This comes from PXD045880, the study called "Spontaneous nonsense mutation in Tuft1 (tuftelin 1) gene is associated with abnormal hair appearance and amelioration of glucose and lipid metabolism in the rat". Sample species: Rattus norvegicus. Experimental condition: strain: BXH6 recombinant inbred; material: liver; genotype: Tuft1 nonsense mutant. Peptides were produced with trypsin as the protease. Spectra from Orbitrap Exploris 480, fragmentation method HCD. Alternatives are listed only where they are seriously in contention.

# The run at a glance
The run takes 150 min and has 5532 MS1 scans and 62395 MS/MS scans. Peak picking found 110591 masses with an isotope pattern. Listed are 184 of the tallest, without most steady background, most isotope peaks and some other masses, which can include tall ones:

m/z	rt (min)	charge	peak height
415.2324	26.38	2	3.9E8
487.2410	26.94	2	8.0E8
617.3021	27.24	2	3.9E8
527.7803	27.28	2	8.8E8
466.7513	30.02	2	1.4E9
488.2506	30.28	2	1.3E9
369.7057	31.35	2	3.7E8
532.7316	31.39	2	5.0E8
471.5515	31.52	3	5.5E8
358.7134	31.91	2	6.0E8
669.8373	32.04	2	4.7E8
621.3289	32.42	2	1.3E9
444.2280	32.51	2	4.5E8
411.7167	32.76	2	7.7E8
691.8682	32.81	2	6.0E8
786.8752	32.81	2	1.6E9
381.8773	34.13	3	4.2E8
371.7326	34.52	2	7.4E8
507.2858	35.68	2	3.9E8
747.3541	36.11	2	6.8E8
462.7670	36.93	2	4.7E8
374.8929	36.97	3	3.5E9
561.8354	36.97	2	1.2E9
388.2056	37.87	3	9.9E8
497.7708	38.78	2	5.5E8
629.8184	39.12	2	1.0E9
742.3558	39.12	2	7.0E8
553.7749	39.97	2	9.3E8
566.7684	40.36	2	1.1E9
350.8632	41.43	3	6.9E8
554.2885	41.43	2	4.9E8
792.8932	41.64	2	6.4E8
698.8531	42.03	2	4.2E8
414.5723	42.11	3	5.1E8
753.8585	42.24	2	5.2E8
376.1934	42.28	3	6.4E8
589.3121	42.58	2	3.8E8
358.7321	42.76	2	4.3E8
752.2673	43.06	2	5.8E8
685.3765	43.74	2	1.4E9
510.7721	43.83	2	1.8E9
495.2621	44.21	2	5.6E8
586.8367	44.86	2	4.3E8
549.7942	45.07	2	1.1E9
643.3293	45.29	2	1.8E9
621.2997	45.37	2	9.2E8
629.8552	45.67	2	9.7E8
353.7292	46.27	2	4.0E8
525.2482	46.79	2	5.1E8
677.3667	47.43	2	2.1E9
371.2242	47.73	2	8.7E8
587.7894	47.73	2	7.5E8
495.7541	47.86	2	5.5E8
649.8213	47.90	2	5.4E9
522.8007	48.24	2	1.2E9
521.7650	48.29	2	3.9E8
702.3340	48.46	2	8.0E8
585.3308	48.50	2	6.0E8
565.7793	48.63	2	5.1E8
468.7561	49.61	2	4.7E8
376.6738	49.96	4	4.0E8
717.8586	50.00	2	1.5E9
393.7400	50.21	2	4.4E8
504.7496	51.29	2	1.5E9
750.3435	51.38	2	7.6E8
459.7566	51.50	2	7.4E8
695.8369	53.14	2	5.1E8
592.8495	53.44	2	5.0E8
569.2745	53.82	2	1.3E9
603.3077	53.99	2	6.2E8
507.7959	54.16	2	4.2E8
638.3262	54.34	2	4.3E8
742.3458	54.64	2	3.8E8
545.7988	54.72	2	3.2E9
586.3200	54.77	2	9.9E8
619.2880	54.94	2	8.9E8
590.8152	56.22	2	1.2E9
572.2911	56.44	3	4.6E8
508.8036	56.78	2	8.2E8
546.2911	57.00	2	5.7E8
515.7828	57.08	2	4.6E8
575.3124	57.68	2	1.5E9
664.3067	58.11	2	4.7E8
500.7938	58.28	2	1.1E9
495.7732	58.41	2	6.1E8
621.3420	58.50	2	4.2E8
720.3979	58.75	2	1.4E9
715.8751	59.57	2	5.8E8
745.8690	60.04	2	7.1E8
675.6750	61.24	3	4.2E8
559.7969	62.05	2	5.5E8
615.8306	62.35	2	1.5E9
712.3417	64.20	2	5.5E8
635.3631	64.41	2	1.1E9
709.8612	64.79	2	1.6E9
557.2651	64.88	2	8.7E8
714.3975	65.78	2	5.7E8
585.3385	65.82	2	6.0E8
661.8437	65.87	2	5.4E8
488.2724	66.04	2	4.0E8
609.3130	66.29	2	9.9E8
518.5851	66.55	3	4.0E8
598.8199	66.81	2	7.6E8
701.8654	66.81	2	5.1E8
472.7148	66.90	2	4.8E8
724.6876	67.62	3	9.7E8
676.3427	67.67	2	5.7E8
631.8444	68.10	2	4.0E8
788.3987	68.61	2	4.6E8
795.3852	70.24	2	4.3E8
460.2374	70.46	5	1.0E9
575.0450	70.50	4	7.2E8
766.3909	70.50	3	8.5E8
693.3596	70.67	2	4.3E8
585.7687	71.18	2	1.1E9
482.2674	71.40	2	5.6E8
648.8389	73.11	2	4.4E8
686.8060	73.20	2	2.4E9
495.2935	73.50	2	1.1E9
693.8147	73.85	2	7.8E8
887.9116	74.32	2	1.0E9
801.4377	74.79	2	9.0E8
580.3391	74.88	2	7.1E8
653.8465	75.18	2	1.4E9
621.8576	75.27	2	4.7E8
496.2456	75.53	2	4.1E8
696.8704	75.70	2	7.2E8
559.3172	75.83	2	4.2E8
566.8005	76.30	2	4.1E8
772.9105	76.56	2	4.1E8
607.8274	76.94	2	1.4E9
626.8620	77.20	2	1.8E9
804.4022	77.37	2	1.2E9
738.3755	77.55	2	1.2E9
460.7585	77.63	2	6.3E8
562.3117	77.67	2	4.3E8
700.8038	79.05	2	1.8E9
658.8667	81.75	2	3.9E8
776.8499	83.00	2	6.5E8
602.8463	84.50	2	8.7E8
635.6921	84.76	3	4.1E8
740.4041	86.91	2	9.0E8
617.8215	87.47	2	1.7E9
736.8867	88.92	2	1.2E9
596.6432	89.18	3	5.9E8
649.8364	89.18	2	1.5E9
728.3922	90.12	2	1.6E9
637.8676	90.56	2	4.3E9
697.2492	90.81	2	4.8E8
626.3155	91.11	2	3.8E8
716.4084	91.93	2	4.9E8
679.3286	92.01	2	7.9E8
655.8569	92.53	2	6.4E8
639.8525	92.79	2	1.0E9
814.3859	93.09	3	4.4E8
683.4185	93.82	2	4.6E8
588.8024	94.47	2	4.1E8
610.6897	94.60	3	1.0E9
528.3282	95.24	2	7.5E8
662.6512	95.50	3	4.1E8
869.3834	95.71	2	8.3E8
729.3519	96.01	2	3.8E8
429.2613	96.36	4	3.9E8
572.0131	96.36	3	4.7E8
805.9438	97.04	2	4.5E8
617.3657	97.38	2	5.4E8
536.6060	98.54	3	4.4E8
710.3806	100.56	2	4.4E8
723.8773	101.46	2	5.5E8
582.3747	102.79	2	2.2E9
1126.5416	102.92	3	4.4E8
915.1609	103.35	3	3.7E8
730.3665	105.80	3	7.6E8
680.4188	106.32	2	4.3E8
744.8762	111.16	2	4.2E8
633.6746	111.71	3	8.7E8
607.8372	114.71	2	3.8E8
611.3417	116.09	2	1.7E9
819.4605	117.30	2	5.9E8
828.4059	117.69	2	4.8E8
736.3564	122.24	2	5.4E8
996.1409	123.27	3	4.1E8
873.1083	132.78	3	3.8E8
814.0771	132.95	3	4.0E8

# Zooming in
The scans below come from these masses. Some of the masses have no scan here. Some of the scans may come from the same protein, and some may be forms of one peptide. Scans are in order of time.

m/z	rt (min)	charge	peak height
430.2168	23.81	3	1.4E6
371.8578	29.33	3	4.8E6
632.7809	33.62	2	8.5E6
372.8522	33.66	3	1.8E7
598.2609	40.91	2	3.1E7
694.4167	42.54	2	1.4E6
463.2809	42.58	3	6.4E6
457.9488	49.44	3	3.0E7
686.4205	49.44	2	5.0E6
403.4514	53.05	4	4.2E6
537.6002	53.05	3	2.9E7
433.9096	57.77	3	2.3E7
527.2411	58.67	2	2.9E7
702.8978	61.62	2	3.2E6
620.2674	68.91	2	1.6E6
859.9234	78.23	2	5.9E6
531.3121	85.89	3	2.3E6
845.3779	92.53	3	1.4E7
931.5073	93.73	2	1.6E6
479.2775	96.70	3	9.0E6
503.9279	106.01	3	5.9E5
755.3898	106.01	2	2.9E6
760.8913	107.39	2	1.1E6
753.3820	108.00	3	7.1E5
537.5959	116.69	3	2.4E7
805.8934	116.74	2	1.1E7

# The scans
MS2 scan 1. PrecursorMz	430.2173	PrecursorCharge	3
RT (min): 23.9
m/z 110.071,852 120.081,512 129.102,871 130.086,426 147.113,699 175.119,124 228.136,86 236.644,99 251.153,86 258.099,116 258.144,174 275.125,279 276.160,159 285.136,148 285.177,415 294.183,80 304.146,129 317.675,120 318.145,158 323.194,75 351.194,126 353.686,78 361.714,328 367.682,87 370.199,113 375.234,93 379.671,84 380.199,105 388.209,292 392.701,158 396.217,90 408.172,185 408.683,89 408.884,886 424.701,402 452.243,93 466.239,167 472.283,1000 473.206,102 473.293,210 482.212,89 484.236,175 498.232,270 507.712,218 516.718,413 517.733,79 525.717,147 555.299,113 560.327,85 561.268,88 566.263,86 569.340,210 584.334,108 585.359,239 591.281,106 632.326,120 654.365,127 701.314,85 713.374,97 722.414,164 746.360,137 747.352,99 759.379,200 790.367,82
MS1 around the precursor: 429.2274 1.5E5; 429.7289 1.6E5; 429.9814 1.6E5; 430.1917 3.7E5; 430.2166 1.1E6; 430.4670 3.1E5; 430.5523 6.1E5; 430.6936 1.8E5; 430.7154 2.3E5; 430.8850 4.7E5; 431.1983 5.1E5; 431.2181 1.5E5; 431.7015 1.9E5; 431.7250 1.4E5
Possible peptides:
- RGHM(ox)HVNFFK | high, 99%
From: Steroid 17-alpha-hydroxylase/17,20 lyase (Cyp17a1, P11715)
Marked peaks: 408.884 (precursor-CH4SO+++) | 129.102 (y1-H2O) | 110.071 (immonium H) | 147.113 (y1) | 120.081 (immonium F) | 130.086 (y1-NH3) | 424.701 (b7++) | 498.232 (b4) | 318.145 (b5++) | 654.365 (y5) | 351.194 (b3) | 555.299 (y4) | 396.217 (y6++) | 367.682 (b6++) | 294.183 (y2) | 323.194 (a3)

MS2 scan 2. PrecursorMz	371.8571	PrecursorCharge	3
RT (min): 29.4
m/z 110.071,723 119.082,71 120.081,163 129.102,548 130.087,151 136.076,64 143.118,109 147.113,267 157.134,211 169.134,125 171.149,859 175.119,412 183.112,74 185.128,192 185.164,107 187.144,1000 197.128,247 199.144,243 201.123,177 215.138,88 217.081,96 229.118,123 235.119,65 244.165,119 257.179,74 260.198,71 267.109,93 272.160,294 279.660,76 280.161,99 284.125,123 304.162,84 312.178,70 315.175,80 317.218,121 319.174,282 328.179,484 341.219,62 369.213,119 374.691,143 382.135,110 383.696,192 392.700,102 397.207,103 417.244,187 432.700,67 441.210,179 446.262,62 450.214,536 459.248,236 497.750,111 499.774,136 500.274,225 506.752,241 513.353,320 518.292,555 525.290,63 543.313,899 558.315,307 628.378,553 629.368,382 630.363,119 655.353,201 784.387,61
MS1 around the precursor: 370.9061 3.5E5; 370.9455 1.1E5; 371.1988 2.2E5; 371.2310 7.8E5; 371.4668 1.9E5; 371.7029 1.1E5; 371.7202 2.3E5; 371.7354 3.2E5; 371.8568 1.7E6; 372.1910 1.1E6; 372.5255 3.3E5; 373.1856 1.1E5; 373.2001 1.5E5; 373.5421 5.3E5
Possible peptides:
- TLDEHTLER | high, 99%
From: Sulfotransferase 1B1 (Sult1b1, P52847)
Marked peaks: 187.144 (a2) | 110.071 (immonium H) | 518.292 (y4) | 450.214 (y7++) | 328.179 (y5++) | 175.119 (y1) | 319.174 (y5-H2O++) | 197.128 (b2-H2O) | 506.752 (y8++) | 655.353 (y5) | 383.696 (y6-H2O++) | 417.244 (y3) | 441.210 (y7-H2O++) | 201.123 (internal LD-CO) | 229.118 (internal LD) | 497.750 (y8-H2O++) | 382.135 (internal DEH) | 392.700 (y6++) | 267.109 (internal EH) | 215.138 (b2) | 304.162 (y2) | 784.387 (y6)

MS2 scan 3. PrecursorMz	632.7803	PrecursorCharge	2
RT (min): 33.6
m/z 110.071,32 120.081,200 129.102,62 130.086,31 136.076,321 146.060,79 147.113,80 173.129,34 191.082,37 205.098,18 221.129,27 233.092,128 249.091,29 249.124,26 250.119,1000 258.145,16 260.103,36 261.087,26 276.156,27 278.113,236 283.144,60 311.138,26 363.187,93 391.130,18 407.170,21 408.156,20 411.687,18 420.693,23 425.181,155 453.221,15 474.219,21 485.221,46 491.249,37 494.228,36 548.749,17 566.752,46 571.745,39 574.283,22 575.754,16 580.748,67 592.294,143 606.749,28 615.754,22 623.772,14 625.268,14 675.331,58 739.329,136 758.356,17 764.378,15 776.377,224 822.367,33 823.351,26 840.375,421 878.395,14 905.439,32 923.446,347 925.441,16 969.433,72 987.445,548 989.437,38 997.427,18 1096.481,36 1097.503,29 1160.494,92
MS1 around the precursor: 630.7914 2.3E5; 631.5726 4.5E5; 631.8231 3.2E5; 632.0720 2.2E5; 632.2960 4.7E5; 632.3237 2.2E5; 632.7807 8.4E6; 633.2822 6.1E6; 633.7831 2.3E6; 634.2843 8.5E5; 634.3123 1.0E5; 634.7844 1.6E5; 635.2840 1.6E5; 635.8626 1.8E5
Possible peptides:
- NYFTM(ox)TQSEK | high, 99%
From: Sulfotransferase 1B1 (Sult1b1, P52847)
Marked peaks: 250.119 (a2) | 987.445 (y8) | 840.375 (y7) | 923.446 (y8-CH4SO) | 136.076 (immonium Y) | 278.113 (b2) | 776.377 (y7-CH4SO) | 120.081 (immonium F) | 425.181 (b3) | 592.294 (y5) | 739.329 (y6) | 363.187 (y3) | 147.113 (y1) | 969.433 (y8-H2O) | 129.102 (y1-H2O) | 283.144 (internal YF-CO) | 675.331 (y6-CH4SO) | 485.221 (y8-H2O++) | 566.752 (y9-H2O++) | 491.249 (y4) | 260.103 (b2-H2O) | 494.228 (y8++) | 822.367 (y7-H2O) | 130.086 (y1-NH3) | 249.091 (internal TM(ox)) | 221.129 (internal FT-CO) | 276.156 (y2) | 311.138 (internal YF) | 261.087 (b2-NH3) | 249.124 (internal FT) | 823.351 (y7-NH3) | 420.693 (y7++) | 574.283 (y5-H2O) | 474.219 (y4-NH3) | 407.170 (b3-H2O) | 408.156 (b3-NH3) | 411.687 (y7-H2O++) | 258.145 (y2-H2O) | 575.754 (y9++) | 623.772 (precursor-H2O++)

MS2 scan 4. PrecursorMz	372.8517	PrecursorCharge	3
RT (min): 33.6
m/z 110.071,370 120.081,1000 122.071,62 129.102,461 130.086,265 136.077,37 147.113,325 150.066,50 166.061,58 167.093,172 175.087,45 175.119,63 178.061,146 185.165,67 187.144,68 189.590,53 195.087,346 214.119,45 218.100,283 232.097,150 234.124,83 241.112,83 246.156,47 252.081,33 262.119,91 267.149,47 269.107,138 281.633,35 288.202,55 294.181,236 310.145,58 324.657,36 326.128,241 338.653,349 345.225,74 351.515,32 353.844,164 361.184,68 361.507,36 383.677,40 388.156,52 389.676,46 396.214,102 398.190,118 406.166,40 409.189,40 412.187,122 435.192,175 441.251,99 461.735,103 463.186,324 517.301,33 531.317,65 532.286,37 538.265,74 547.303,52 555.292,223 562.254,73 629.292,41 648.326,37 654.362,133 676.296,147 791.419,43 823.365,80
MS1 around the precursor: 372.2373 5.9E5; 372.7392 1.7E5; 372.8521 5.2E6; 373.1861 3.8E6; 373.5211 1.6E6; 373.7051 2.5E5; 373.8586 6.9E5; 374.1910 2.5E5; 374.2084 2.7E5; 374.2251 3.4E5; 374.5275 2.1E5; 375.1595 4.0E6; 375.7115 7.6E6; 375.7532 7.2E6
Relative to scan 1, this peptide measures about 172.10 Da lighter. The peaks in common include scan 1's y1, y2, y4, y5 and y6++. Moved by the same mass, divided by the ion's charge: scan 1's b4 to 326.128 (b3 here), b5++ to 232.097 (b4++ here), b6++ to 281.633 (b5++ here), b7++ to 338.653 (b6++ here).
Possible peptides:
- GHMHVNFFK | high, 99%
From: Steroid 17-alpha-hydroxylase/17,20 lyase (Cyp17a1, P11715)
Marked peaks: 120.081 (immonium F) | 129.102 (y1-H2O) | 110.071 (immonium H) | 338.653 (b6++) | 195.087 (b2) | 147.113 (y1) | 463.186 (b4) | 130.086 (y1-NH3) | 326.128 (b3) | 294.181 (y2) | 555.292 (y4) | 435.192 (a4) | 167.093 (a2) | 353.844 (y8+++) | 232.097 (b4++) | 676.296 (b6) | 269.107 (internal HM) | 654.362 (y5) | 412.187 (b7++) | 461.735 (y7++) | 396.214 (y6++) | 441.251 (y3) | 262.119 (internal NF) | 241.112 (internal HM-CO) | 234.124 (internal NF-CO) | 823.365 (b7) | 538.265 (y4-NH3) | 562.254 (b5) | 361.184 (internal VNF) | 214.119 (internal VN) | 791.419 (y6) | 409.189 (internal NFF) | 406.166 (internal HMH) | 281.633 (b5++)

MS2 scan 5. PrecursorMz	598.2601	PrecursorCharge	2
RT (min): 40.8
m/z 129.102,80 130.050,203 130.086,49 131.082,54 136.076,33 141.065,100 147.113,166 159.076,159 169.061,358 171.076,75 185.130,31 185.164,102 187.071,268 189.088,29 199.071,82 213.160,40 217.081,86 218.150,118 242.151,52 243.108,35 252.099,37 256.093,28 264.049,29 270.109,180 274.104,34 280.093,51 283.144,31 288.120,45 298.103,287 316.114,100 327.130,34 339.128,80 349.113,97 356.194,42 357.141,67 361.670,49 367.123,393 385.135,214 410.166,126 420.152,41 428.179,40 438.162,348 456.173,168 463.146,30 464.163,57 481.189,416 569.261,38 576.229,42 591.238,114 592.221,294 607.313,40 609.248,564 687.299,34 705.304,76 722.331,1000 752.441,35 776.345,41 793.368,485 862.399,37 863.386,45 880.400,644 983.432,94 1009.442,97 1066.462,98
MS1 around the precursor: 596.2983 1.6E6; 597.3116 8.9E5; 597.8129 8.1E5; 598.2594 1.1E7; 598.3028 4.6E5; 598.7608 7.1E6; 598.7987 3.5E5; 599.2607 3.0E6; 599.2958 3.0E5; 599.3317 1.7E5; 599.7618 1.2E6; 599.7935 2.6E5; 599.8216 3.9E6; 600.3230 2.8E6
Possible peptides:
- EGESALQNC(mmts)AK | high, 99%
From: NADH dehydrogenase [ubiquinone] 1 beta subcomplex subunit 10 (Ndufb10, A6HCX0)
Marked peaks: 722.331 (y6) | 880.400 (y8) | 609.248 (y5) | 793.368 (y7) | 481.189 (y4) | 169.061 (b2-H2O) | 592.221 (y5-NH3) | 298.103 (b3-H2O) | 187.071 (b2) | 385.135 (b4-H2O) | 456.173 (b5-H2O) | 147.113 (y1) | 159.076 (a2) | 218.150 (y2) | 316.114 (b3) | 1066.462 (y10) | 1009.442 (y9) | 217.081 (internal ES) | 199.071 (internal ES-H2O) | 129.102 (y1-H2O) | 705.304 (y6-NH3) | 464.163 (y4-NH3) | 242.151 (internal LQ) | 361.670 (y6++) | 130.086 (y1-NH3) | 288.120 (a3) | 356.194 (internal LQN) | 776.345 (y7-NH3) | 569.261 (b6-H2O) | 243.108 (internal QN) | 274.104 (internal GES) | 185.130 (internal AL) | 463.146 (internal QNC(mmts)A) | 264.049 (internal NC(mmts)) | 189.088 (internal ES-CO) | 256.093 (internal GES-H2O)

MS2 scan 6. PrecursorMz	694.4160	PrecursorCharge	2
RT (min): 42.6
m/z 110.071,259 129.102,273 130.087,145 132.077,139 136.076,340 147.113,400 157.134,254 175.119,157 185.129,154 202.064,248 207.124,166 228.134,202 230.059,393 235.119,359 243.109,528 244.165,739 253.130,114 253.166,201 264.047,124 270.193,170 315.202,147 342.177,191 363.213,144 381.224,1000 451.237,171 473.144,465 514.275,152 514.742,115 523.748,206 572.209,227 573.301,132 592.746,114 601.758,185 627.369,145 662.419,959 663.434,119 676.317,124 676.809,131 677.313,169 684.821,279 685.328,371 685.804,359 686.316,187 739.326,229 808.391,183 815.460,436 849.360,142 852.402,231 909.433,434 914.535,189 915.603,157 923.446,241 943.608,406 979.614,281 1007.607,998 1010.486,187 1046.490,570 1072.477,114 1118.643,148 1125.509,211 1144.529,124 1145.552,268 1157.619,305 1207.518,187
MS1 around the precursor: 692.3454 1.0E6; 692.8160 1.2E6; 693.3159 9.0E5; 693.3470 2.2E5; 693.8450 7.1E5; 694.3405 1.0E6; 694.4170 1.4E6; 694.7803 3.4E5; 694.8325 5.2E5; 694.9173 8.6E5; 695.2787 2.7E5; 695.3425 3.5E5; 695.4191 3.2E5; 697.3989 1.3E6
Possible peptides:
- IRPVAPM(ox)LIPHK | fairly high, 90%
From: Steroid 17-alpha-hydroxylase/17,20 lyase (Cyp17a1, P11715)
Marked peaks: 381.224 (y3) | 1007.607 (b9) | 662.419 (precursor-CH4SO++) | 943.608 (b9-CH4SO) | 147.113 (y1) | 979.614 (a9) | 129.102 (y1-H2O) | 110.071 (immonium H) | 253.166 (b2-NH3) | 270.193 (b2) | 1118.643 (y10) | 130.087 (y1-NH3) | 363.213 (y3-H2O)

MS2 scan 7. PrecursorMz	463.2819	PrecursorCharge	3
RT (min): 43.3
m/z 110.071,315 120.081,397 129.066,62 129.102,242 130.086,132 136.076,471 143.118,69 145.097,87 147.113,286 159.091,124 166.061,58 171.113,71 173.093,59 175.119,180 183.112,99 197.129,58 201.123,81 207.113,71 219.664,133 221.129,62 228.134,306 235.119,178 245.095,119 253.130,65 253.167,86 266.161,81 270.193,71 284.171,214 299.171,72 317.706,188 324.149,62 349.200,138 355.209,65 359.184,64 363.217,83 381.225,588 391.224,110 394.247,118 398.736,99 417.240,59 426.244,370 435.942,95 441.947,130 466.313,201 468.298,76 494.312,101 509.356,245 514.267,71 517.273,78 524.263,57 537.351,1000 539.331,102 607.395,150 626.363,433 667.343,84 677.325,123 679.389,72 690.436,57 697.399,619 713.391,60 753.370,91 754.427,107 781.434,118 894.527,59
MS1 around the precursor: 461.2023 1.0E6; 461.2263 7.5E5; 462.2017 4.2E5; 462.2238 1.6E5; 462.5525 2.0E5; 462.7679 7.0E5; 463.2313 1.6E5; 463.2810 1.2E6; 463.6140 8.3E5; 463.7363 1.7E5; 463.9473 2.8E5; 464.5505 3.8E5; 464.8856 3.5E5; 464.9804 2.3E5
Same neutral mass as scan 6, at another charge. Recurring here: scan 6's b2, y1 and y3.
Possible peptides:
- IRPVAPM(ox)LIPHK | high, 99%
From: Steroid 17-alpha-hydroxylase/17,20 lyase (Cyp17a1, P11715)
Marked peaks: 537.351 (b5) | 381.225 (y3) | 426.244 (y7++) | 110.071 (immonium H) | 147.113 (y1) | 509.356 (a5) | 129.102 (y1-H2O) | 284.171 (y2) | 466.313 (b4) | 317.706 (b6++) | 175.119 (b3-H2O++) | 235.119 (internal PH) | 607.395 (y5) | 130.086 (y1-NH3) | 441.947 (precursor-CH4SO+++) | 245.095 (internal PM(ox)) | 781.434 (b7) | 394.247 (y7-CH4SO++) | 391.224 (b7++) | 754.427 (y6) | 494.312 (y4) | 253.167 (b2-NH3) | 363.217 (y3-H2O) | 266.161 (y2-H2O) | 171.113 (internal VA) | 270.193 (b2) | 143.118 (internal VA-CO) | 894.527 (b8) | 197.129 (internal PV)

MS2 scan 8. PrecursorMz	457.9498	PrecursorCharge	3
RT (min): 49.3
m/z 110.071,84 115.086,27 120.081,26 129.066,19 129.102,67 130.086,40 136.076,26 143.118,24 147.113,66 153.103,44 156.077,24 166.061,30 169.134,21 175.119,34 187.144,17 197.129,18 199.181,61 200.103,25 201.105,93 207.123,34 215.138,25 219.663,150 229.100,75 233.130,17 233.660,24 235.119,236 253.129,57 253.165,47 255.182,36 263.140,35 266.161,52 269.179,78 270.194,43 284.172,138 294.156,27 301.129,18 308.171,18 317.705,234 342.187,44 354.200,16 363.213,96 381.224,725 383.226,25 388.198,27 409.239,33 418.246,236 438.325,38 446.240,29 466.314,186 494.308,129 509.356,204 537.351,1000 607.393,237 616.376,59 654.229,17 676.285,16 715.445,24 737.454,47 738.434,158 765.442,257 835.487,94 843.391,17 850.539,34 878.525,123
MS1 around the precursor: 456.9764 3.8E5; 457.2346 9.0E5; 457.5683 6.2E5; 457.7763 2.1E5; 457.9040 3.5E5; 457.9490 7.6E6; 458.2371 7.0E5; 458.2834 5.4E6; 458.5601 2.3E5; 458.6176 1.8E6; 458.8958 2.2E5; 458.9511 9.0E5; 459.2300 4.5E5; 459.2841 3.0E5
Compared with scan 6, this peptide measures about 15.99 Da lighter. The peaks in common include scan 6's b2, y1 and y3.
Possible peptides:
- IRPVAPMLIPHK | high, 99%
From: Steroid 17-alpha-hydroxylase/17,20 lyase (Cyp17a1, P11715)
Marked peaks: 537.351 (b5) | 381.224 (y3) | 765.442 (b7) | 607.393 (y5) | 418.246 (y7++) | 235.119 (internal PH) | 317.705 (b6++) | 509.356 (a5) | 466.314 (b4) | 738.434 (y6) | 284.172 (y2) | 494.308 (y4) | 878.525 (b8) | 363.213 (y3-H2O) | 835.487 (y7) | 201.105 (internal PM-CO) | 110.071 (immonium H) | 269.179 (b5++) | 229.100 (internal PM) | 129.102 (y1-H2O) | 147.113 (y1) | 266.161 (y2-H2O) | 253.165 (b2-NH3) | 737.454 (a7) | 342.187 (internal PML) | 270.194 (b2) | 130.086 (y1-NH3) | 175.119 (b3-H2O++) | 850.539 (a8) | 207.123 (internal PH-CO) | 383.226 (b7++) | 233.660 (b4++) | 169.134 (internal PV-CO) | 197.129 (internal PV)

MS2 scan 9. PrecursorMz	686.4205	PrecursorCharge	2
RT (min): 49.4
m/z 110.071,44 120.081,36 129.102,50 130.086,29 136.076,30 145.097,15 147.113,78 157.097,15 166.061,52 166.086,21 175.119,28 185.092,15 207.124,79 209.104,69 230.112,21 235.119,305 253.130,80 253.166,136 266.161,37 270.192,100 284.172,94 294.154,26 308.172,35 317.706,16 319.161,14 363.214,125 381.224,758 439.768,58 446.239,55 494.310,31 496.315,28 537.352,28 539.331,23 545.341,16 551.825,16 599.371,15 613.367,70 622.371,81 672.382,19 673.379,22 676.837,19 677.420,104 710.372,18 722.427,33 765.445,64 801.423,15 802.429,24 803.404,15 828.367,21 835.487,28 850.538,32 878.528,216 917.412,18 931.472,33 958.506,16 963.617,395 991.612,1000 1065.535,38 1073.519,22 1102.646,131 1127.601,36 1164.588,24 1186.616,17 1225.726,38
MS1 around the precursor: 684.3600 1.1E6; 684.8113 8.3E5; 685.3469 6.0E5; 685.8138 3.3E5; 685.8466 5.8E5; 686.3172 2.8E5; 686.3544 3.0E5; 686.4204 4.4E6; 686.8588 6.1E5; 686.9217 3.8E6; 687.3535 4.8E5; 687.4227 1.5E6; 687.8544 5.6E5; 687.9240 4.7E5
The same neutral mass as scan 8, at another charge and at about the same time. Shared peaks include that scan's b6++, b7, b8, y1, y2, y3, y4 and y7.
Possible peptides:
- IRPVAPMLIPHK | high, 99%
From: Steroid 17-alpha-hydroxylase/17,20 lyase (Cyp17a1, P11715)
Marked peaks: 991.612 (b9) | 381.224 (y3) | 963.617 (a9) | 235.119 (internal PH) | 878.528 (b8) | 253.166 (b2-NH3) | 1102.646 (y10) | 363.214 (y3-H2O) | 677.420 (precursor-H2O++) | 270.192 (b2) | 284.172 (y2) | 207.124 (internal PH-CO) | 147.113 (y1) | 613.367 (b11++) | 765.445 (b7) | 439.768 (b8++) | 129.102 (y1-H2O) | 110.071 (immonium H) | 1225.726 (b11) | 266.161 (y2-H2O) | 850.538 (a8) | 494.310 (y4) | 130.086 (y1-NH3) | 537.352 (b5) | 496.315 (b9++) | 835.487 (y7) | 317.706 (b6++) | 551.825 (y10++)

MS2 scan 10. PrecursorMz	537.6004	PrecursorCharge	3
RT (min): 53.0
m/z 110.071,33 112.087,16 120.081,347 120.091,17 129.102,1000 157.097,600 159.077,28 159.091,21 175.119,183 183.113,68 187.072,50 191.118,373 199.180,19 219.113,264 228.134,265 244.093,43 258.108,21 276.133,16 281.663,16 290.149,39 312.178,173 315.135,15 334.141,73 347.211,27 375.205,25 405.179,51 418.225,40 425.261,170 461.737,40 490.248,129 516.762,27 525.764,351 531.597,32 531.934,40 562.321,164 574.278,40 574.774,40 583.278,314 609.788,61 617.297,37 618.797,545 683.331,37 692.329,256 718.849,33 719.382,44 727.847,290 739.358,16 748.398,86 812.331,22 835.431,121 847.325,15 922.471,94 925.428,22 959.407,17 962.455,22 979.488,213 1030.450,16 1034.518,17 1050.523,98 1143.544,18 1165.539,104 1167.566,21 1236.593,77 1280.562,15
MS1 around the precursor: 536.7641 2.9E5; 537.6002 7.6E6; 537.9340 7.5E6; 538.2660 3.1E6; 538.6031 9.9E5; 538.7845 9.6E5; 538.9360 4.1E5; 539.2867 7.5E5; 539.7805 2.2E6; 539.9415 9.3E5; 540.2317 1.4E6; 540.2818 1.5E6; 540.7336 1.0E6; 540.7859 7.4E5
Possible peptides:
- GVAFADAGSSWHLHR | high, 99%
From: Steroid 17-alpha-hydroxylase/17,20 lyase (Cyp17a1, P11715)
Marked peaks: 129.102 (a2) | 157.097 (b2) | 618.797 (y11++) | 191.118 (internal AF-CO) | 525.764 (y9++) | 120.081 (immonium F) | 583.278 (y10++) | 727.847 (y13++) | 228.134 (b3) | 219.113 (internal AF) | 692.329 (y12++) | 979.488 (y8) | 175.119 (y1) | 312.178 (y2) | 425.261 (y3) | 562.321 (y4) | 490.248 (y8++) | 835.431 (y6) | 1165.539 (y10) | 1050.523 (y9) | 922.471 (y7) | 748.398 (y5) | 1236.593 (y11) | 334.141 (internal FAD) | 609.788 (y11-H2O++) | 405.179 (internal AFAD) | 187.072 (internal AD) | 244.093 (internal DAG) | 574.774 (y10-NH3++) | 418.225 (y6++) | 461.737 (y7++) | 574.278 (y10-H2O++) | 531.934 (precursor-H2O+++ M+1) | 290.149 (internal AFA) | 683.331 (y12-H2O++) | 110.071 (immonium H) | 718.849 (b14++) | 531.597 (precursor-H2O+++) | 159.077 (internal AD-CO) | 516.762 (y9-H2O++) | 375.205 (b4) | 962.455 (y8-NH3) | 159.091 (immonium W) | 258.108 (internal ADA) | 112.087 (immonium R-NH3) | 281.663 (y4++)

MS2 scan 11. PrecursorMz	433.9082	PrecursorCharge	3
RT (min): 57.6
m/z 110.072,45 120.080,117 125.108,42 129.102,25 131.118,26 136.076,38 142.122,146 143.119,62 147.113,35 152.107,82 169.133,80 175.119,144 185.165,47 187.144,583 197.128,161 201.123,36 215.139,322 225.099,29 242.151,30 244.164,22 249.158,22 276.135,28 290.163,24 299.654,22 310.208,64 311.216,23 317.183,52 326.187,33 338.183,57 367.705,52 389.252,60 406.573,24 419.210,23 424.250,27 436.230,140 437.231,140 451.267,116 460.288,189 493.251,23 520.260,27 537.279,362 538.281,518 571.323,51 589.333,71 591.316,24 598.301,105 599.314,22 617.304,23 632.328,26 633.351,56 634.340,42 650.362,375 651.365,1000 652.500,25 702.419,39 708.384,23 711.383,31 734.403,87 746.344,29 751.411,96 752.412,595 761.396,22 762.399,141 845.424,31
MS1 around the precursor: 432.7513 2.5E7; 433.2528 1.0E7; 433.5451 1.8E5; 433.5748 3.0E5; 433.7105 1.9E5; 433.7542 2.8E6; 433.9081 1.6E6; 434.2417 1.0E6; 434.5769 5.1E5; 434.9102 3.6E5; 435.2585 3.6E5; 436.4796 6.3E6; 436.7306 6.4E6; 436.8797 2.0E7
Possible peptides:
- SHLLM(ox)LEATIR | fairly high, 90%
From: Steroid 17-alpha-hydroxylase/17,20 lyase (Cyp17a1, P11715)
Marked peaks: 650.362 (precursor++) | 460.288 (y4) | 175.119 (y1) | 451.267 (b4) | 598.301 (b5) | 589.333 (y5) | 389.252 (y3) | 338.183 (b3) | 571.323 (y5-H2O) | 110.072 (immonium H) | 702.419 (y6) | 711.383 (b6) | 225.099 (b2) | 299.654 (b5++)

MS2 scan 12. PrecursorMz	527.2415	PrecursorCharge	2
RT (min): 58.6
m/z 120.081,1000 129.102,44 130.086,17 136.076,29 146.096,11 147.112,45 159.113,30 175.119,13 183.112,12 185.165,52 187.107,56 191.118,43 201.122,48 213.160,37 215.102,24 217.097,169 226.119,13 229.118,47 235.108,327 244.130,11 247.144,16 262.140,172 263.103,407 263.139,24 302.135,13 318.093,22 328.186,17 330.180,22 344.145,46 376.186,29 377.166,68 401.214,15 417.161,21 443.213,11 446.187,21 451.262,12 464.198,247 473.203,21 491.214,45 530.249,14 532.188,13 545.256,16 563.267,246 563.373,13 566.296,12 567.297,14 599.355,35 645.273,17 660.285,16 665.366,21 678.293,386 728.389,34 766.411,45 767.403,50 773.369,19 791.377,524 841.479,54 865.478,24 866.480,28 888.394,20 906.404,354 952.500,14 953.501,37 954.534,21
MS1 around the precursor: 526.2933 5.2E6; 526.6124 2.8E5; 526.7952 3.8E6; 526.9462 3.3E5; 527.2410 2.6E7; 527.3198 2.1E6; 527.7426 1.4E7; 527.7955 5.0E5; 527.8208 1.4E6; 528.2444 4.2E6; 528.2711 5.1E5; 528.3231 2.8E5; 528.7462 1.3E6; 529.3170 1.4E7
Possible peptides:
- FDLDVSDDK | high, 99%
From: Steroid 17-alpha-hydroxylase/17,20 lyase (Cyp17a1, P11715)
Marked peaks: 120.081 (immonium F) | 791.377 (y7) | 263.103 (b2) | 678.293 (y6) | 906.404 (y8) | 235.108 (a2) | 464.198 (y4) | 563.267 (y5) | 262.140 (y2) | 377.166 (y3) | 187.107 (internal VS) | 201.122 (internal DL-CO) | 229.118 (internal DL) | 344.145 (internal DLD) | 147.112 (y1) | 491.214 (b4) | 129.102 (y1-H2O) | 159.113 (internal VS-CO) | 376.186 (b3) | 215.102 (internal DV) | 318.093 (internal SDD) | 473.203 (b4-H2O) | 446.187 (y4-H2O) | 417.161 (internal DVSD) | 888.394 (y8-H2O) | 773.369 (y7-H2O) | 328.186 (internal LDV) | 130.086 (y1-NH3) | 660.285 (y6-H2O) | 545.256 (y5-H2O) | 302.135 (internal DVS) | 244.130 (y2-H2O) | 443.213 (internal DLDV)

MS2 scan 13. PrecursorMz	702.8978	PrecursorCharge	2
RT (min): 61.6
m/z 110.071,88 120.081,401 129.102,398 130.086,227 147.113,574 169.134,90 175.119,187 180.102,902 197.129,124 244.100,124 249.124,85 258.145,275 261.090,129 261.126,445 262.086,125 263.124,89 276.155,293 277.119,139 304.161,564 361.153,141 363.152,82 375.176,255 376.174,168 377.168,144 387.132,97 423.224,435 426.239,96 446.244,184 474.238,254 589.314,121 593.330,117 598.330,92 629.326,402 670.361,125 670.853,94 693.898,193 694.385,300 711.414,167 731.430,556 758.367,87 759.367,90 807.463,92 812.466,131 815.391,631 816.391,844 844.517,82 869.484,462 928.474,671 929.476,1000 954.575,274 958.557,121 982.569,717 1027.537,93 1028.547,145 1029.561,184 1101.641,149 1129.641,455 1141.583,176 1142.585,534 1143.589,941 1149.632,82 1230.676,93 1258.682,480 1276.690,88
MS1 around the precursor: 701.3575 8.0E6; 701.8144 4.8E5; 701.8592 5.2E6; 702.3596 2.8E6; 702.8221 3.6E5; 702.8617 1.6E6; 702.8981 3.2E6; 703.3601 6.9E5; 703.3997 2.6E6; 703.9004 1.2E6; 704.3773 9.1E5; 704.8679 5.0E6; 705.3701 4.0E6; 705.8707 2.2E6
Possible peptides:
- VRNEVLTGIFEK | high, 99%
From: Steroid 17-alpha-hydroxylase/17,20 lyase (Cyp17a1, P11715)
Marked peaks: 982.569 (b9) | 147.113 (y1) | 1258.682 (b11) | 869.484 (b8) | 1129.641 (b10) | 423.224 (y3) | 120.081 (immonium F) | 129.102 (y1-H2O) | 276.155 (y2) | 258.145 (y2-H2O) | 954.575 (a9) | 130.086 (y1-NH3) | 693.898 (precursor-H2O++) | 711.414 (b6) | 1101.641 (a10) | 812.466 (b7) | 593.330 (y5) | 426.239 (b8-H2O++) | 807.463 (y7) | 598.330 (b5)
Probable second peptide in the scan: IM(ox)NVIGEPIDER [z=2] - 175.119 (y1) | 261.126 (b2) | 304.161 (y2) | 474.238 (b4) | 629.326 (y5) | 758.367 (y6) | 815.391 (y7) | 928.474 (y8) | 1027.537 (y9) | 1141.583 (y10)

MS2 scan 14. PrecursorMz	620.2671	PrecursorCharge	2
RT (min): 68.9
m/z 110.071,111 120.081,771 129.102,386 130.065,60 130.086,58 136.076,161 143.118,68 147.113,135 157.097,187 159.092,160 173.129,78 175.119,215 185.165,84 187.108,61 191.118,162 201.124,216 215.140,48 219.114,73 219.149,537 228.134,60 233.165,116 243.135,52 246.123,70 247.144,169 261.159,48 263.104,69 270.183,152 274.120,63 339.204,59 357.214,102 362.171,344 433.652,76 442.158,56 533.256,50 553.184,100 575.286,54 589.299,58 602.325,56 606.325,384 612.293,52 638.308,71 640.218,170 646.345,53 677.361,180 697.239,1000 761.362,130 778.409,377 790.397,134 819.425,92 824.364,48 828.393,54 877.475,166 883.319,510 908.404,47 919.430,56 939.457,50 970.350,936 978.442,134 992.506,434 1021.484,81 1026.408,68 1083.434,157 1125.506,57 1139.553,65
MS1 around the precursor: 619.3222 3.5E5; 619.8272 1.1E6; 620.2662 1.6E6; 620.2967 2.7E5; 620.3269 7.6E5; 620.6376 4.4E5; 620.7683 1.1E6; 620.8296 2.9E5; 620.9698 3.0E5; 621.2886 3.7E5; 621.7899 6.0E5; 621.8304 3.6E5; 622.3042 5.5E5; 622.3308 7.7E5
Possible peptides:
- GVISWGSGC(mmts)GDR | high, 99%
From: Coagulation factor XII (F12, D3ZTE0)
Marked peaks: 697.239 (y7) | 970.350 (y9) | 883.319 (y8) | 129.102 (a2) | 175.119 (y1) | 157.097 (b2) | 640.218 (y6) | 159.092 (immonium W) | 1083.434 (y10) | 270.183 (b3) | 357.214 (b4) | 553.184 (y5) | 433.652 (y8-NH3++) | 339.204 (b4-H2O)

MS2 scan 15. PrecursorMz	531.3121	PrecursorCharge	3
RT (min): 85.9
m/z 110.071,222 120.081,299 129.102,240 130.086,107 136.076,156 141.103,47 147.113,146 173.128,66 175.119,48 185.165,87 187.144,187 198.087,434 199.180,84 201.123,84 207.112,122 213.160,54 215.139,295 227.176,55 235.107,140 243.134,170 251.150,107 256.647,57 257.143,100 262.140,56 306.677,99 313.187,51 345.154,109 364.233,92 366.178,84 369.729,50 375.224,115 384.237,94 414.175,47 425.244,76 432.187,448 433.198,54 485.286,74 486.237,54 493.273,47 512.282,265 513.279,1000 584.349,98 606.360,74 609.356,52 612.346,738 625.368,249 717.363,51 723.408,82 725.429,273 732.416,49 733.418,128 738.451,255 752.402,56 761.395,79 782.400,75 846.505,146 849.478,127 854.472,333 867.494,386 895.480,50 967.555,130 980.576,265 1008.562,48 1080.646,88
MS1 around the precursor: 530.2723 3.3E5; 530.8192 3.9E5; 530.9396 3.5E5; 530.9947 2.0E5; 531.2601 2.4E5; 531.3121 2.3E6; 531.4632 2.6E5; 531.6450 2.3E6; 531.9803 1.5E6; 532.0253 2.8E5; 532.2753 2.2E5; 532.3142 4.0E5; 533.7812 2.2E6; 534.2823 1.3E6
Possible peptides:
- RINEVLELLHLDK | high, 99%
From: ATP-binding cassette, subfamily G (WHITE), member 3 (Gbp6, A0A8I6A6V0)
Marked peaks: 513.279 (b4) | 612.346 (b5) | 867.494 (y7) | 854.472 (b7) | 215.139 (internal LE-CO) | 725.429 (b6) | 512.282 (y4) | 980.576 (y8) | 738.451 (y6) | 625.368 (y5) | 129.102 (y1-H2O) | 110.071 (immonium H) | 243.134 (internal LE) | 147.113 (y1) | 967.555 (b8) | 849.478 (y7-H2O) | 375.224 (y3) | 130.086 (y1-NH3) | 251.150 (internal LH) | 257.143 (b4++) | 306.677 (b5++) | 584.349 (a5) | 384.237 (b3) | 364.233 (internal LLH) | 1080.646 (b9) | 185.165 (internal VL-CO) | 366.178 (internal HLD) | 199.180 (internal LL-CO) | 723.408 (b12++) | 425.244 (y7-H2O++) | 485.286 (a4) | 256.647 (y4++) | 262.140 (y2) | 227.176 (internal LL) | 213.160 (internal VL) | 609.356 (b10++) | 313.187 (y5++) | 369.729 (y6++) | 493.273 (internal ELLH)

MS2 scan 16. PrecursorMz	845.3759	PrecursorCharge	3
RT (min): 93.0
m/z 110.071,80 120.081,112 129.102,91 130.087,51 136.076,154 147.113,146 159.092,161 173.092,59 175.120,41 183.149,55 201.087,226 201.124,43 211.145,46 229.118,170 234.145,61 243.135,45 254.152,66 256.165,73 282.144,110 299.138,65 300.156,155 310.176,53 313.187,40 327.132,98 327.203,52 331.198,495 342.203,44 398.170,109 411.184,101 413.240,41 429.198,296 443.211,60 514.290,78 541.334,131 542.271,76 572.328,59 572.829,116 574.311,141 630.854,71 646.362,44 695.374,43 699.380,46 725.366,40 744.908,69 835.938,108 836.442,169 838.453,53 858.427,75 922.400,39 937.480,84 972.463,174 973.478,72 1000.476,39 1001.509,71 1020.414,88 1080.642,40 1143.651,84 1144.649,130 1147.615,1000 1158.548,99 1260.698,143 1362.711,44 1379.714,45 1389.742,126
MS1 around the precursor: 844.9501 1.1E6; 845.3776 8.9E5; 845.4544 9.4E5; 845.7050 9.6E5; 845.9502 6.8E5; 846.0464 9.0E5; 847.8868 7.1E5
Possible peptides:
- AALAQATDC(mmts)EVEQWNSDDPIPSK | fairly high, 90%
From: a variant or close relative of Glyoxylate reductase/hydroxypyruvate reductase (Grhpr, A0A8J8XIM5)
Marked peaks: 331.198 (y3) | 972.463 (y9) | 159.092 (immonium W) | 147.113 (y1) | 541.334 (y5) | 1158.548 (y10) | 129.102 (y1-H2O) | 1020.414 (b10) | 858.427 (y8) | 256.165 (b3) | 234.145 (y2) | 327.203 (b4) | 130.087 (y1-NH3) | 313.187 (y3-H2O)
Probable second peptide in the scan: EAVELPLTHFELYK [z=2] - 201.087 (b2) | 300.156 (b3) | 310.176 (y2) | 429.198 (b4) | 937.480 (y7) | 1147.615 (y9) | 1260.698 (y10) | 1379.714 (b12) | 1389.742 (y11)

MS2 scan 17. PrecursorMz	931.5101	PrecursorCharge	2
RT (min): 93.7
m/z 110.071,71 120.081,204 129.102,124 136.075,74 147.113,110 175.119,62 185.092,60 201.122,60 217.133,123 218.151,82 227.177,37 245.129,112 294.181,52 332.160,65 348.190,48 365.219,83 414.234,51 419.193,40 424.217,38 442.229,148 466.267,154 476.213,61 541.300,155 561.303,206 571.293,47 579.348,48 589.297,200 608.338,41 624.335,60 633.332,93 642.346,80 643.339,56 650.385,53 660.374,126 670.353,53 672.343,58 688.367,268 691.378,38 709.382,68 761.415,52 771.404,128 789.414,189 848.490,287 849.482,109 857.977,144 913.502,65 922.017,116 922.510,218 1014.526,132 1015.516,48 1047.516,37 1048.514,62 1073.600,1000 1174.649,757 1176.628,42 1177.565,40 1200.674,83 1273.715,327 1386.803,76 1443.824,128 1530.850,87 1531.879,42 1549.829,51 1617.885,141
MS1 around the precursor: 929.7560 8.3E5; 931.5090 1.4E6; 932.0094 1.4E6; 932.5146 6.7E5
Possible peptides:
- FPSSGLVTPQPTALTFAK | high, 99%
From: Lipid droplet-regulating VLDL assembly factor AUP1 (Aup1, A1L134)
Marked peaks: 1073.600 (y10) | 1174.649 (y11) | 1273.715 (y12) | 848.490 (y8) | 688.367 (b7) | 922.510 (precursor-H2O++) | 561.303 (a6) | 120.081 (immonium F) | 589.297 (b6) | 789.414 (b8) | 541.300 (internal PSSGLV) | 466.267 (y4) | 442.229 (internal PSSGL) | 857.977 (y17++) | 1617.885 (y16) | 1014.526 (b10) | 771.404 (b8-H2O) | 1443.824 (y14) | 660.374 (a7) | 129.102 (y1-H2O) | 217.133 (a2) | 245.129 (b2) | 147.113 (y1) | 1530.850 (y15) | 365.219 (y3) | 218.151 (y2) | 1386.803 (y13) | 332.160 (b3) | 476.213 (b5) | 185.092 (internal PS) | 201.122 (y2-NH3) | 650.385 (y6) | 670.353 (b7-H2O) | 761.415 (a8) | 348.190 (y3-NH3) | 579.348 (y5) | 571.293 (b6-H2O) | 608.338 (internal PQPTAL) | 419.193 (b4) | 424.217 (internal TPQP)

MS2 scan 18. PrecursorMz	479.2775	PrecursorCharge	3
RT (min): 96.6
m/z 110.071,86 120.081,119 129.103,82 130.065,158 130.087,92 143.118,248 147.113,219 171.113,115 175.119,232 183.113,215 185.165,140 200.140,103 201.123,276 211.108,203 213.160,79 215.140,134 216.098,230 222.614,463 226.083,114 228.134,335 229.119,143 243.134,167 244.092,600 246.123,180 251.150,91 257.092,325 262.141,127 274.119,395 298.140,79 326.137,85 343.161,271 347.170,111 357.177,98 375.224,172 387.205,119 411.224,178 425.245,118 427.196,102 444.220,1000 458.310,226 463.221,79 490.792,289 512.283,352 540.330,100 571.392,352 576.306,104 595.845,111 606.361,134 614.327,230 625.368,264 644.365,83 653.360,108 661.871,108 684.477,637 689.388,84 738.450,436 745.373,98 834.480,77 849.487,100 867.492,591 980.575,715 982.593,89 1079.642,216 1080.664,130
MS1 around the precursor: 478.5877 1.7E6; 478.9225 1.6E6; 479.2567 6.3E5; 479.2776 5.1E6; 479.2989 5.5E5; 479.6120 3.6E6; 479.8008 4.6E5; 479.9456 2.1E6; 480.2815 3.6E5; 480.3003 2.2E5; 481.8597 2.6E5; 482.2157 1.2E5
Compared with scan 15, the neutral mass is about 156.10 Da lighter. Recurring here: scan 15's y1, y2, y3, y4, y5, y6, y7 and y8. Moved by the same mass: that scan's b3 to 228.134 (b2 here), b4 to 357.177 (b3 here).
Possible peptides:
- INEVLELLHLDK | high, 99%
From: ATP-binding cassette, subfamily G (WHITE), member 3 (Gbp6, A0A8I6A6V0)
Marked peaks: 980.575 (y8) | 867.492 (y7) | 738.450 (y6) | 512.283 (y4) | 228.134 (b2) | 490.792 (y8++) | 343.161 (internal NEV) | 625.368 (y5) | 147.113 (y1) | 1079.642 (y9) | 211.108 (b2-NH3) | 375.224 (y3) | 262.141 (y2) | 425.245 (y7-H2O++) | 595.845 (y10-H2O++) | 653.360 (y11-NH3++) | 661.871 (y11++) | 200.140 (a2) | 540.330 (y9++) | 849.487 (y7-H2O) | 357.177 (b3) | 130.087 (y1-NH3) | 110.071 (immonium H) | 129.103 (y1-H2O)
Probable second peptide in the scan: AVEYLLMGIPGDR [z=3] - 171.113 (b2) | 175.119 (y1) | 347.170 (y3) | 444.220 (y4) | 463.221 (b4) | 576.306 (b5) | 614.327 (y6) | 689.388 (b6)

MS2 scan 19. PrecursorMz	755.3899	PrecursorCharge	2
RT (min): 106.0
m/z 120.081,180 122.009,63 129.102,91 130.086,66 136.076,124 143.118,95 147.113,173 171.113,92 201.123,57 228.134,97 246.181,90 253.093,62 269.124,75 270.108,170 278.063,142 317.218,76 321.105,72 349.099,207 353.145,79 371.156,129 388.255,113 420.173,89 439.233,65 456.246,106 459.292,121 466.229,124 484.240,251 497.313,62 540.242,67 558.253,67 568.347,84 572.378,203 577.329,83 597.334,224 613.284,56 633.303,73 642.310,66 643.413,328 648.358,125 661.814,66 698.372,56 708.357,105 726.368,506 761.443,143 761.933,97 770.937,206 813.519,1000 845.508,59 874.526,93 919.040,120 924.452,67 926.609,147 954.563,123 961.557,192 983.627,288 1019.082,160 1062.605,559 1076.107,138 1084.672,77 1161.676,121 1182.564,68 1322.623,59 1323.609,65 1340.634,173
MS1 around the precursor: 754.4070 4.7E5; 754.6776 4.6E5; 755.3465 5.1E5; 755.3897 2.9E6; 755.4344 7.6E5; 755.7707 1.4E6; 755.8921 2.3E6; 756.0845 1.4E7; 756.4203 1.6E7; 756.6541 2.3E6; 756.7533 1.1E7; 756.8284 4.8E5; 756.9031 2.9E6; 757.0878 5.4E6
Possible peptides:
- AGC(mmts)AVTSLLASELTK | high, 99%
From: Protein diaphanous homolog 1 (Diaph1, F1M775)
Marked peaks: 1062.605 (y10) | 349.099 (b4) | 961.557 (y9) | 147.113 (y1) | 761.443 (y7) | 278.063 (b3) | 648.358 (y6) | 1161.676 (y11) | 874.526 (y8) | 129.102 (y1-H2O) | 321.105 (a4) | 130.086 (y1-NH3)

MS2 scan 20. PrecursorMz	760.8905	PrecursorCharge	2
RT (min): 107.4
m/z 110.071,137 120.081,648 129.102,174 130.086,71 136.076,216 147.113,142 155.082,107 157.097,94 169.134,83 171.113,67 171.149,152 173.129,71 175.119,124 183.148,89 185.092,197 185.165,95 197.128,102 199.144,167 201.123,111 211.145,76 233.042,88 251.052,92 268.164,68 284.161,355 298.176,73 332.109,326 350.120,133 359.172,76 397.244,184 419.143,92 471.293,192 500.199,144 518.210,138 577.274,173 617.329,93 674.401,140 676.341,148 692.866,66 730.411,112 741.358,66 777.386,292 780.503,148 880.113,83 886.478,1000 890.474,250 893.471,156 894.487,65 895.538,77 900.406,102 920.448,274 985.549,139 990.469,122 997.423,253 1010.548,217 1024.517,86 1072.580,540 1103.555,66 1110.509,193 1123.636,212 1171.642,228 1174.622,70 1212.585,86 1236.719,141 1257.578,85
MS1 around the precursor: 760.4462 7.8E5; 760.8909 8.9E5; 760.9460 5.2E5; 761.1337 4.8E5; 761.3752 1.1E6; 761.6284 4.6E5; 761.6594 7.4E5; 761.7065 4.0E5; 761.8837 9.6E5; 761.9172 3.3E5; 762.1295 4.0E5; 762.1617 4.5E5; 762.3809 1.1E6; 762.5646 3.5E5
Possible peptides:
- C(mmts)TVVSVPDSLLWR | high, 99%
From: Potassium channel tetramerization domain containing 12 (Kctd12, A0A8I5Y7I2)
Marked peaks: 886.478 (y7) | 1072.580 (y9) | 284.161 (internal SVP) | 332.109 (b3-H2O) | 1171.642 (y10) | 674.401 (y5) | 985.549 (y8) | 518.210 (b5-H2O) | 350.120 (b3) | 175.119 (y1) | 251.052 (b2) | 233.042 (b2-H2O)

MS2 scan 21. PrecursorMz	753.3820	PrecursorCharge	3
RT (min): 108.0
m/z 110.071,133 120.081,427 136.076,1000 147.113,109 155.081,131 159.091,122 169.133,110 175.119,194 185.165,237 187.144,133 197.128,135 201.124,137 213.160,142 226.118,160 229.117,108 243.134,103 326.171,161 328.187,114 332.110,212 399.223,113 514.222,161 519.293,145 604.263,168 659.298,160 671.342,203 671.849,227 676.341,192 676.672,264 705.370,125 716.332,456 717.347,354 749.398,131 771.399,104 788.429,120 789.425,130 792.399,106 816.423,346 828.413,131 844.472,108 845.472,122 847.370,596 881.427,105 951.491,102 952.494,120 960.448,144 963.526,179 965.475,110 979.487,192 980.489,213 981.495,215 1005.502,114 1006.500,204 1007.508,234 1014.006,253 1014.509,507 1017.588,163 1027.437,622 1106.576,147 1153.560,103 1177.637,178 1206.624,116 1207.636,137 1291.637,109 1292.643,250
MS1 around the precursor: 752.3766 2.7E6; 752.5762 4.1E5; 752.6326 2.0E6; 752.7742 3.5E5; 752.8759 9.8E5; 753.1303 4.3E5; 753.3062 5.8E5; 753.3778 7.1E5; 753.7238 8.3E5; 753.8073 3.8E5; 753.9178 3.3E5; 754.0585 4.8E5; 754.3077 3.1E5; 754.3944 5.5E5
Possible peptides:
- LSSISGIMGPGLNAIMGPQDGSR | fairly high, 90%
From: ATP-binding cassette, subfamily G (WHITE), member 3 (Gbp6, A0A8I6A6V0)
Marked peaks: 847.370 (y8) | 716.332 (y7) | 175.119 (y1) | 659.298 (y6) | 960.448 (y9) | 201.124 (b2) | 828.413 (b9-H2O) | 789.425 (b8) | 771.399 (b8-H2O)

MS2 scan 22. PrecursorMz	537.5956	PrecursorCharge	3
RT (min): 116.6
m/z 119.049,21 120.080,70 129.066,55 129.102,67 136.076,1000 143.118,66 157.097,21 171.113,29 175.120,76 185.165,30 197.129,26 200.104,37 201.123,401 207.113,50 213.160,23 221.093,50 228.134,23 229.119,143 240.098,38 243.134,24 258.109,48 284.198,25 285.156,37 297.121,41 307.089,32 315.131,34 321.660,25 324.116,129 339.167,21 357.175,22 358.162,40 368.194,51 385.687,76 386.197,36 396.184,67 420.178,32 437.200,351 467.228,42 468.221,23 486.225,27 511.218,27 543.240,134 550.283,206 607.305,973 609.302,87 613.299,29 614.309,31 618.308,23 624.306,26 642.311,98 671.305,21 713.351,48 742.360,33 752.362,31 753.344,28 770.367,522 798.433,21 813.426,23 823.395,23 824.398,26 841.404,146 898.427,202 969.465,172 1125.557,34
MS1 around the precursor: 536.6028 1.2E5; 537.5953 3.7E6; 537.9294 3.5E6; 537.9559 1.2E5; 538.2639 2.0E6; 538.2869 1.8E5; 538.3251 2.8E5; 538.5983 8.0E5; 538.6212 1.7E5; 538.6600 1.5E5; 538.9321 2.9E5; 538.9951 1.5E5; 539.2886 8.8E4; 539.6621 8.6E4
Possible peptides:
- DLEQGVAGAYGLLC(mmts)R | high, 99%
From: Glyoxylate reductase/hydroxypyruvate reductase (Grhpr, A0A8J8XIM5)
Marked peaks: 136.076 (immonium Y) | 607.305 (y5) | 770.367 (b8) | 201.123 (a2) | 437.200 (y3) | 550.283 (y4) | 898.427 (y8) | 969.465 (y9) | 841.404 (b9) | 229.119 (b2) | 543.240 (b5) | 324.116 (y2) | 642.311 (b6) | 385.687 (y6++) | 175.120 (y1) | 129.102 (internal GV-CO) | 143.118 (internal VA-CO) | 129.066 (internal AG) | 221.093 (internal YG) | 258.109 (internal EQ) | 713.351 (b7) | 297.121 (internal EQG-H2O) | 358.162 (b3) | 240.098 (internal EQ-H2O) | 200.104 (internal AGA) | 285.156 (internal QGV) | 315.131 (internal EQG) | 1125.557 (y11) | 420.178 (y3-NH3) | 307.089 (y2-NH3) | 752.362 (b8-H2O) | 171.113 (internal VA) | 753.344 (b8-NH3) | 486.225 (b4) | 624.306 (b6-H2O) | 284.198 (internal GLL) | 243.134 (internal LE) | 823.395 (b9-H2O) | 228.134 (internal GVA) | 157.097 (internal GV)

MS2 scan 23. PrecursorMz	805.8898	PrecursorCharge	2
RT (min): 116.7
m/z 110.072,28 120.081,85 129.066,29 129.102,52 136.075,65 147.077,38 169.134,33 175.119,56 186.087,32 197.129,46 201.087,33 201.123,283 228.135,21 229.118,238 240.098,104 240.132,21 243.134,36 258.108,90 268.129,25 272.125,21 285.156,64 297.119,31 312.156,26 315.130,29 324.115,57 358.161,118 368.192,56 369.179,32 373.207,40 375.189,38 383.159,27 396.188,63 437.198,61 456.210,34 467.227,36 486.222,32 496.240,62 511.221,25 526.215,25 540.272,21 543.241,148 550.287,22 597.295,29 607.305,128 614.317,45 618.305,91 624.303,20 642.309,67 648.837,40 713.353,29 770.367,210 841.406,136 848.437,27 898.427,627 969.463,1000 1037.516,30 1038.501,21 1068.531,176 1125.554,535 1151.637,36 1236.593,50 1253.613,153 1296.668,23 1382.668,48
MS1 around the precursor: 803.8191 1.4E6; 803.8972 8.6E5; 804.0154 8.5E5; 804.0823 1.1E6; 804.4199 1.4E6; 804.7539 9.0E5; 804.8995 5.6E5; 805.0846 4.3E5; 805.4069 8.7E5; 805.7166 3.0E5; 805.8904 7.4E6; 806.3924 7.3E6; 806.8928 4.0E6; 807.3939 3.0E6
Same neutral mass as scan 22, at another charge and at about the same time. Recurring here: scan 22's y1, y2, y3, y4, y5, y8, y9 and y11.
Possible peptides:
- DLEQGVAGAYGLLC(mmts)R | high, 99%
From: Glyoxylate reductase/hydroxypyruvate reductase (Grhpr, A0A8J8XIM5)
Marked peaks: 969.463 (y9) | 898.427 (y8) | 1125.554 (y11) | 201.123 (a2) | 229.118 (b2) | 770.367 (b8) | 1068.531 (y10) | 1253.613 (y12) | 543.241 (b5) | 841.406 (b9) | 607.305 (y5) | 358.161 (b3) | 240.098 (internal EQ-H2O) | 258.108 (internal EQ) | 642.309 (b6) | 136.075 (immonium Y) | 285.156 (internal QGV) | 437.198 (y3) | 324.115 (y2) | 175.119 (y1) | 1236.593 (y12-NH3) | 1382.668 (y13) | 614.317 (a6) | 243.134 (internal LE) | 186.087 (internal QG) | 486.222 (b4) | 297.119 (internal EQG-H2O) | 713.353 (b7) | 315.130 (internal EQG) | 129.066 (internal AG) | 526.215 (b5-NH3) | 550.287 (y4) | 228.135 (internal GVA) | 624.303 (b6-H2O)

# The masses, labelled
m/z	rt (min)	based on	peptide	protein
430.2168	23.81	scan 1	RGHM(ox)HVNFFK	Cyp17a1
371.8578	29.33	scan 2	TLDEHTLER	Sult1b1
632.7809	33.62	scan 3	NYFTM(ox)TQSEK	Sult1b1
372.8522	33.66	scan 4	GHMHVNFFK	Cyp17a1
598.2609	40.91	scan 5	EGESALQNC(mmts)AK	Ndufb10
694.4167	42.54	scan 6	IRPVAPM(ox)LIPHK	Cyp17a1
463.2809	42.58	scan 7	IRPVAPM(ox)LIPHK	Cyp17a1
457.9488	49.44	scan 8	IRPVAPMLIPHK	Cyp17a1
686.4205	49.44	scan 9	IRPVAPMLIPHK	Cyp17a1
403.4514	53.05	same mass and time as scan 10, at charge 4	GVAFADAGSSWHLHR	Cyp17a1
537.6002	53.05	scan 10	GVAFADAGSSWHLHR	Cyp17a1
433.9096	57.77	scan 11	SHLLM(ox)LEATIR	Cyp17a1
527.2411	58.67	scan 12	FDLDVSDDK	Cyp17a1
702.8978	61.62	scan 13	VRNEVLTGIFEK	Cyp17a1
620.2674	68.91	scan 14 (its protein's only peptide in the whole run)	GVISWGSGC(mmts)GDR	F12 (rests on one peptide)
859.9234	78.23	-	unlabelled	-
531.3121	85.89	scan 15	RINEVLELLHLDK	Gbp6
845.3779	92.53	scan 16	AALAQATDC(mmts)EVEQWNSDDPIPSK	a variant or close relative of Grhpr
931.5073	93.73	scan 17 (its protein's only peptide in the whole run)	FPSSGLVTPQPTALTFAK	Aup1 (rests on one peptide)
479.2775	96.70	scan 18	INEVLELLHLDK	Gbp6
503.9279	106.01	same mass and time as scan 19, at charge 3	AGC(mmts)AVTSLLASELTK	Diaph1
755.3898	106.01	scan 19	AGC(mmts)AVTSLLASELTK	Diaph1
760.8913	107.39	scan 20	C(mmts)TVVSVPDSLLWR	Kctd12
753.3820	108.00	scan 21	LSSISGIMGPGLNAIMGPQDGSR	Gbp6
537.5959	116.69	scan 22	DLEQGVAGAYGLLC(mmts)R	Grhpr
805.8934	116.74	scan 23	DLEQGVAGAYGLLC(mmts)R	Grhpr

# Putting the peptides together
- Scans 1, 4, 6, 7, 8, 9, 10, 11, 12 and 13: 7 peptides of Steroid 17-alpha-hydroxylase/17,20 lyase (Cyp17a1, P11715). These scans cover residues 46-55, 111-125, 237-248, 347-357, 362-373 and 462-470 of its 507 residues.
- Scans 2 and 3: 2 peptides of Sulfotransferase 1B1 (Sult1b1, P52847). These scans cover residues 215-223 and 267-276 of its 299 residues.
- Scans 15, 18 and 21: 3 peptides of ATP-binding cassette, subfamily G (WHITE), member 3 (Gbp6, A0A8I6A6V0). These scans cover residues 64-86 and 160-172 of its 658 residues.
- Scans 16, 22 and 23: 2 peptides of Glyoxylate reductase/hydroxypyruvate reductase (Grhpr, A0A8J8XIM5) or of its close relatives.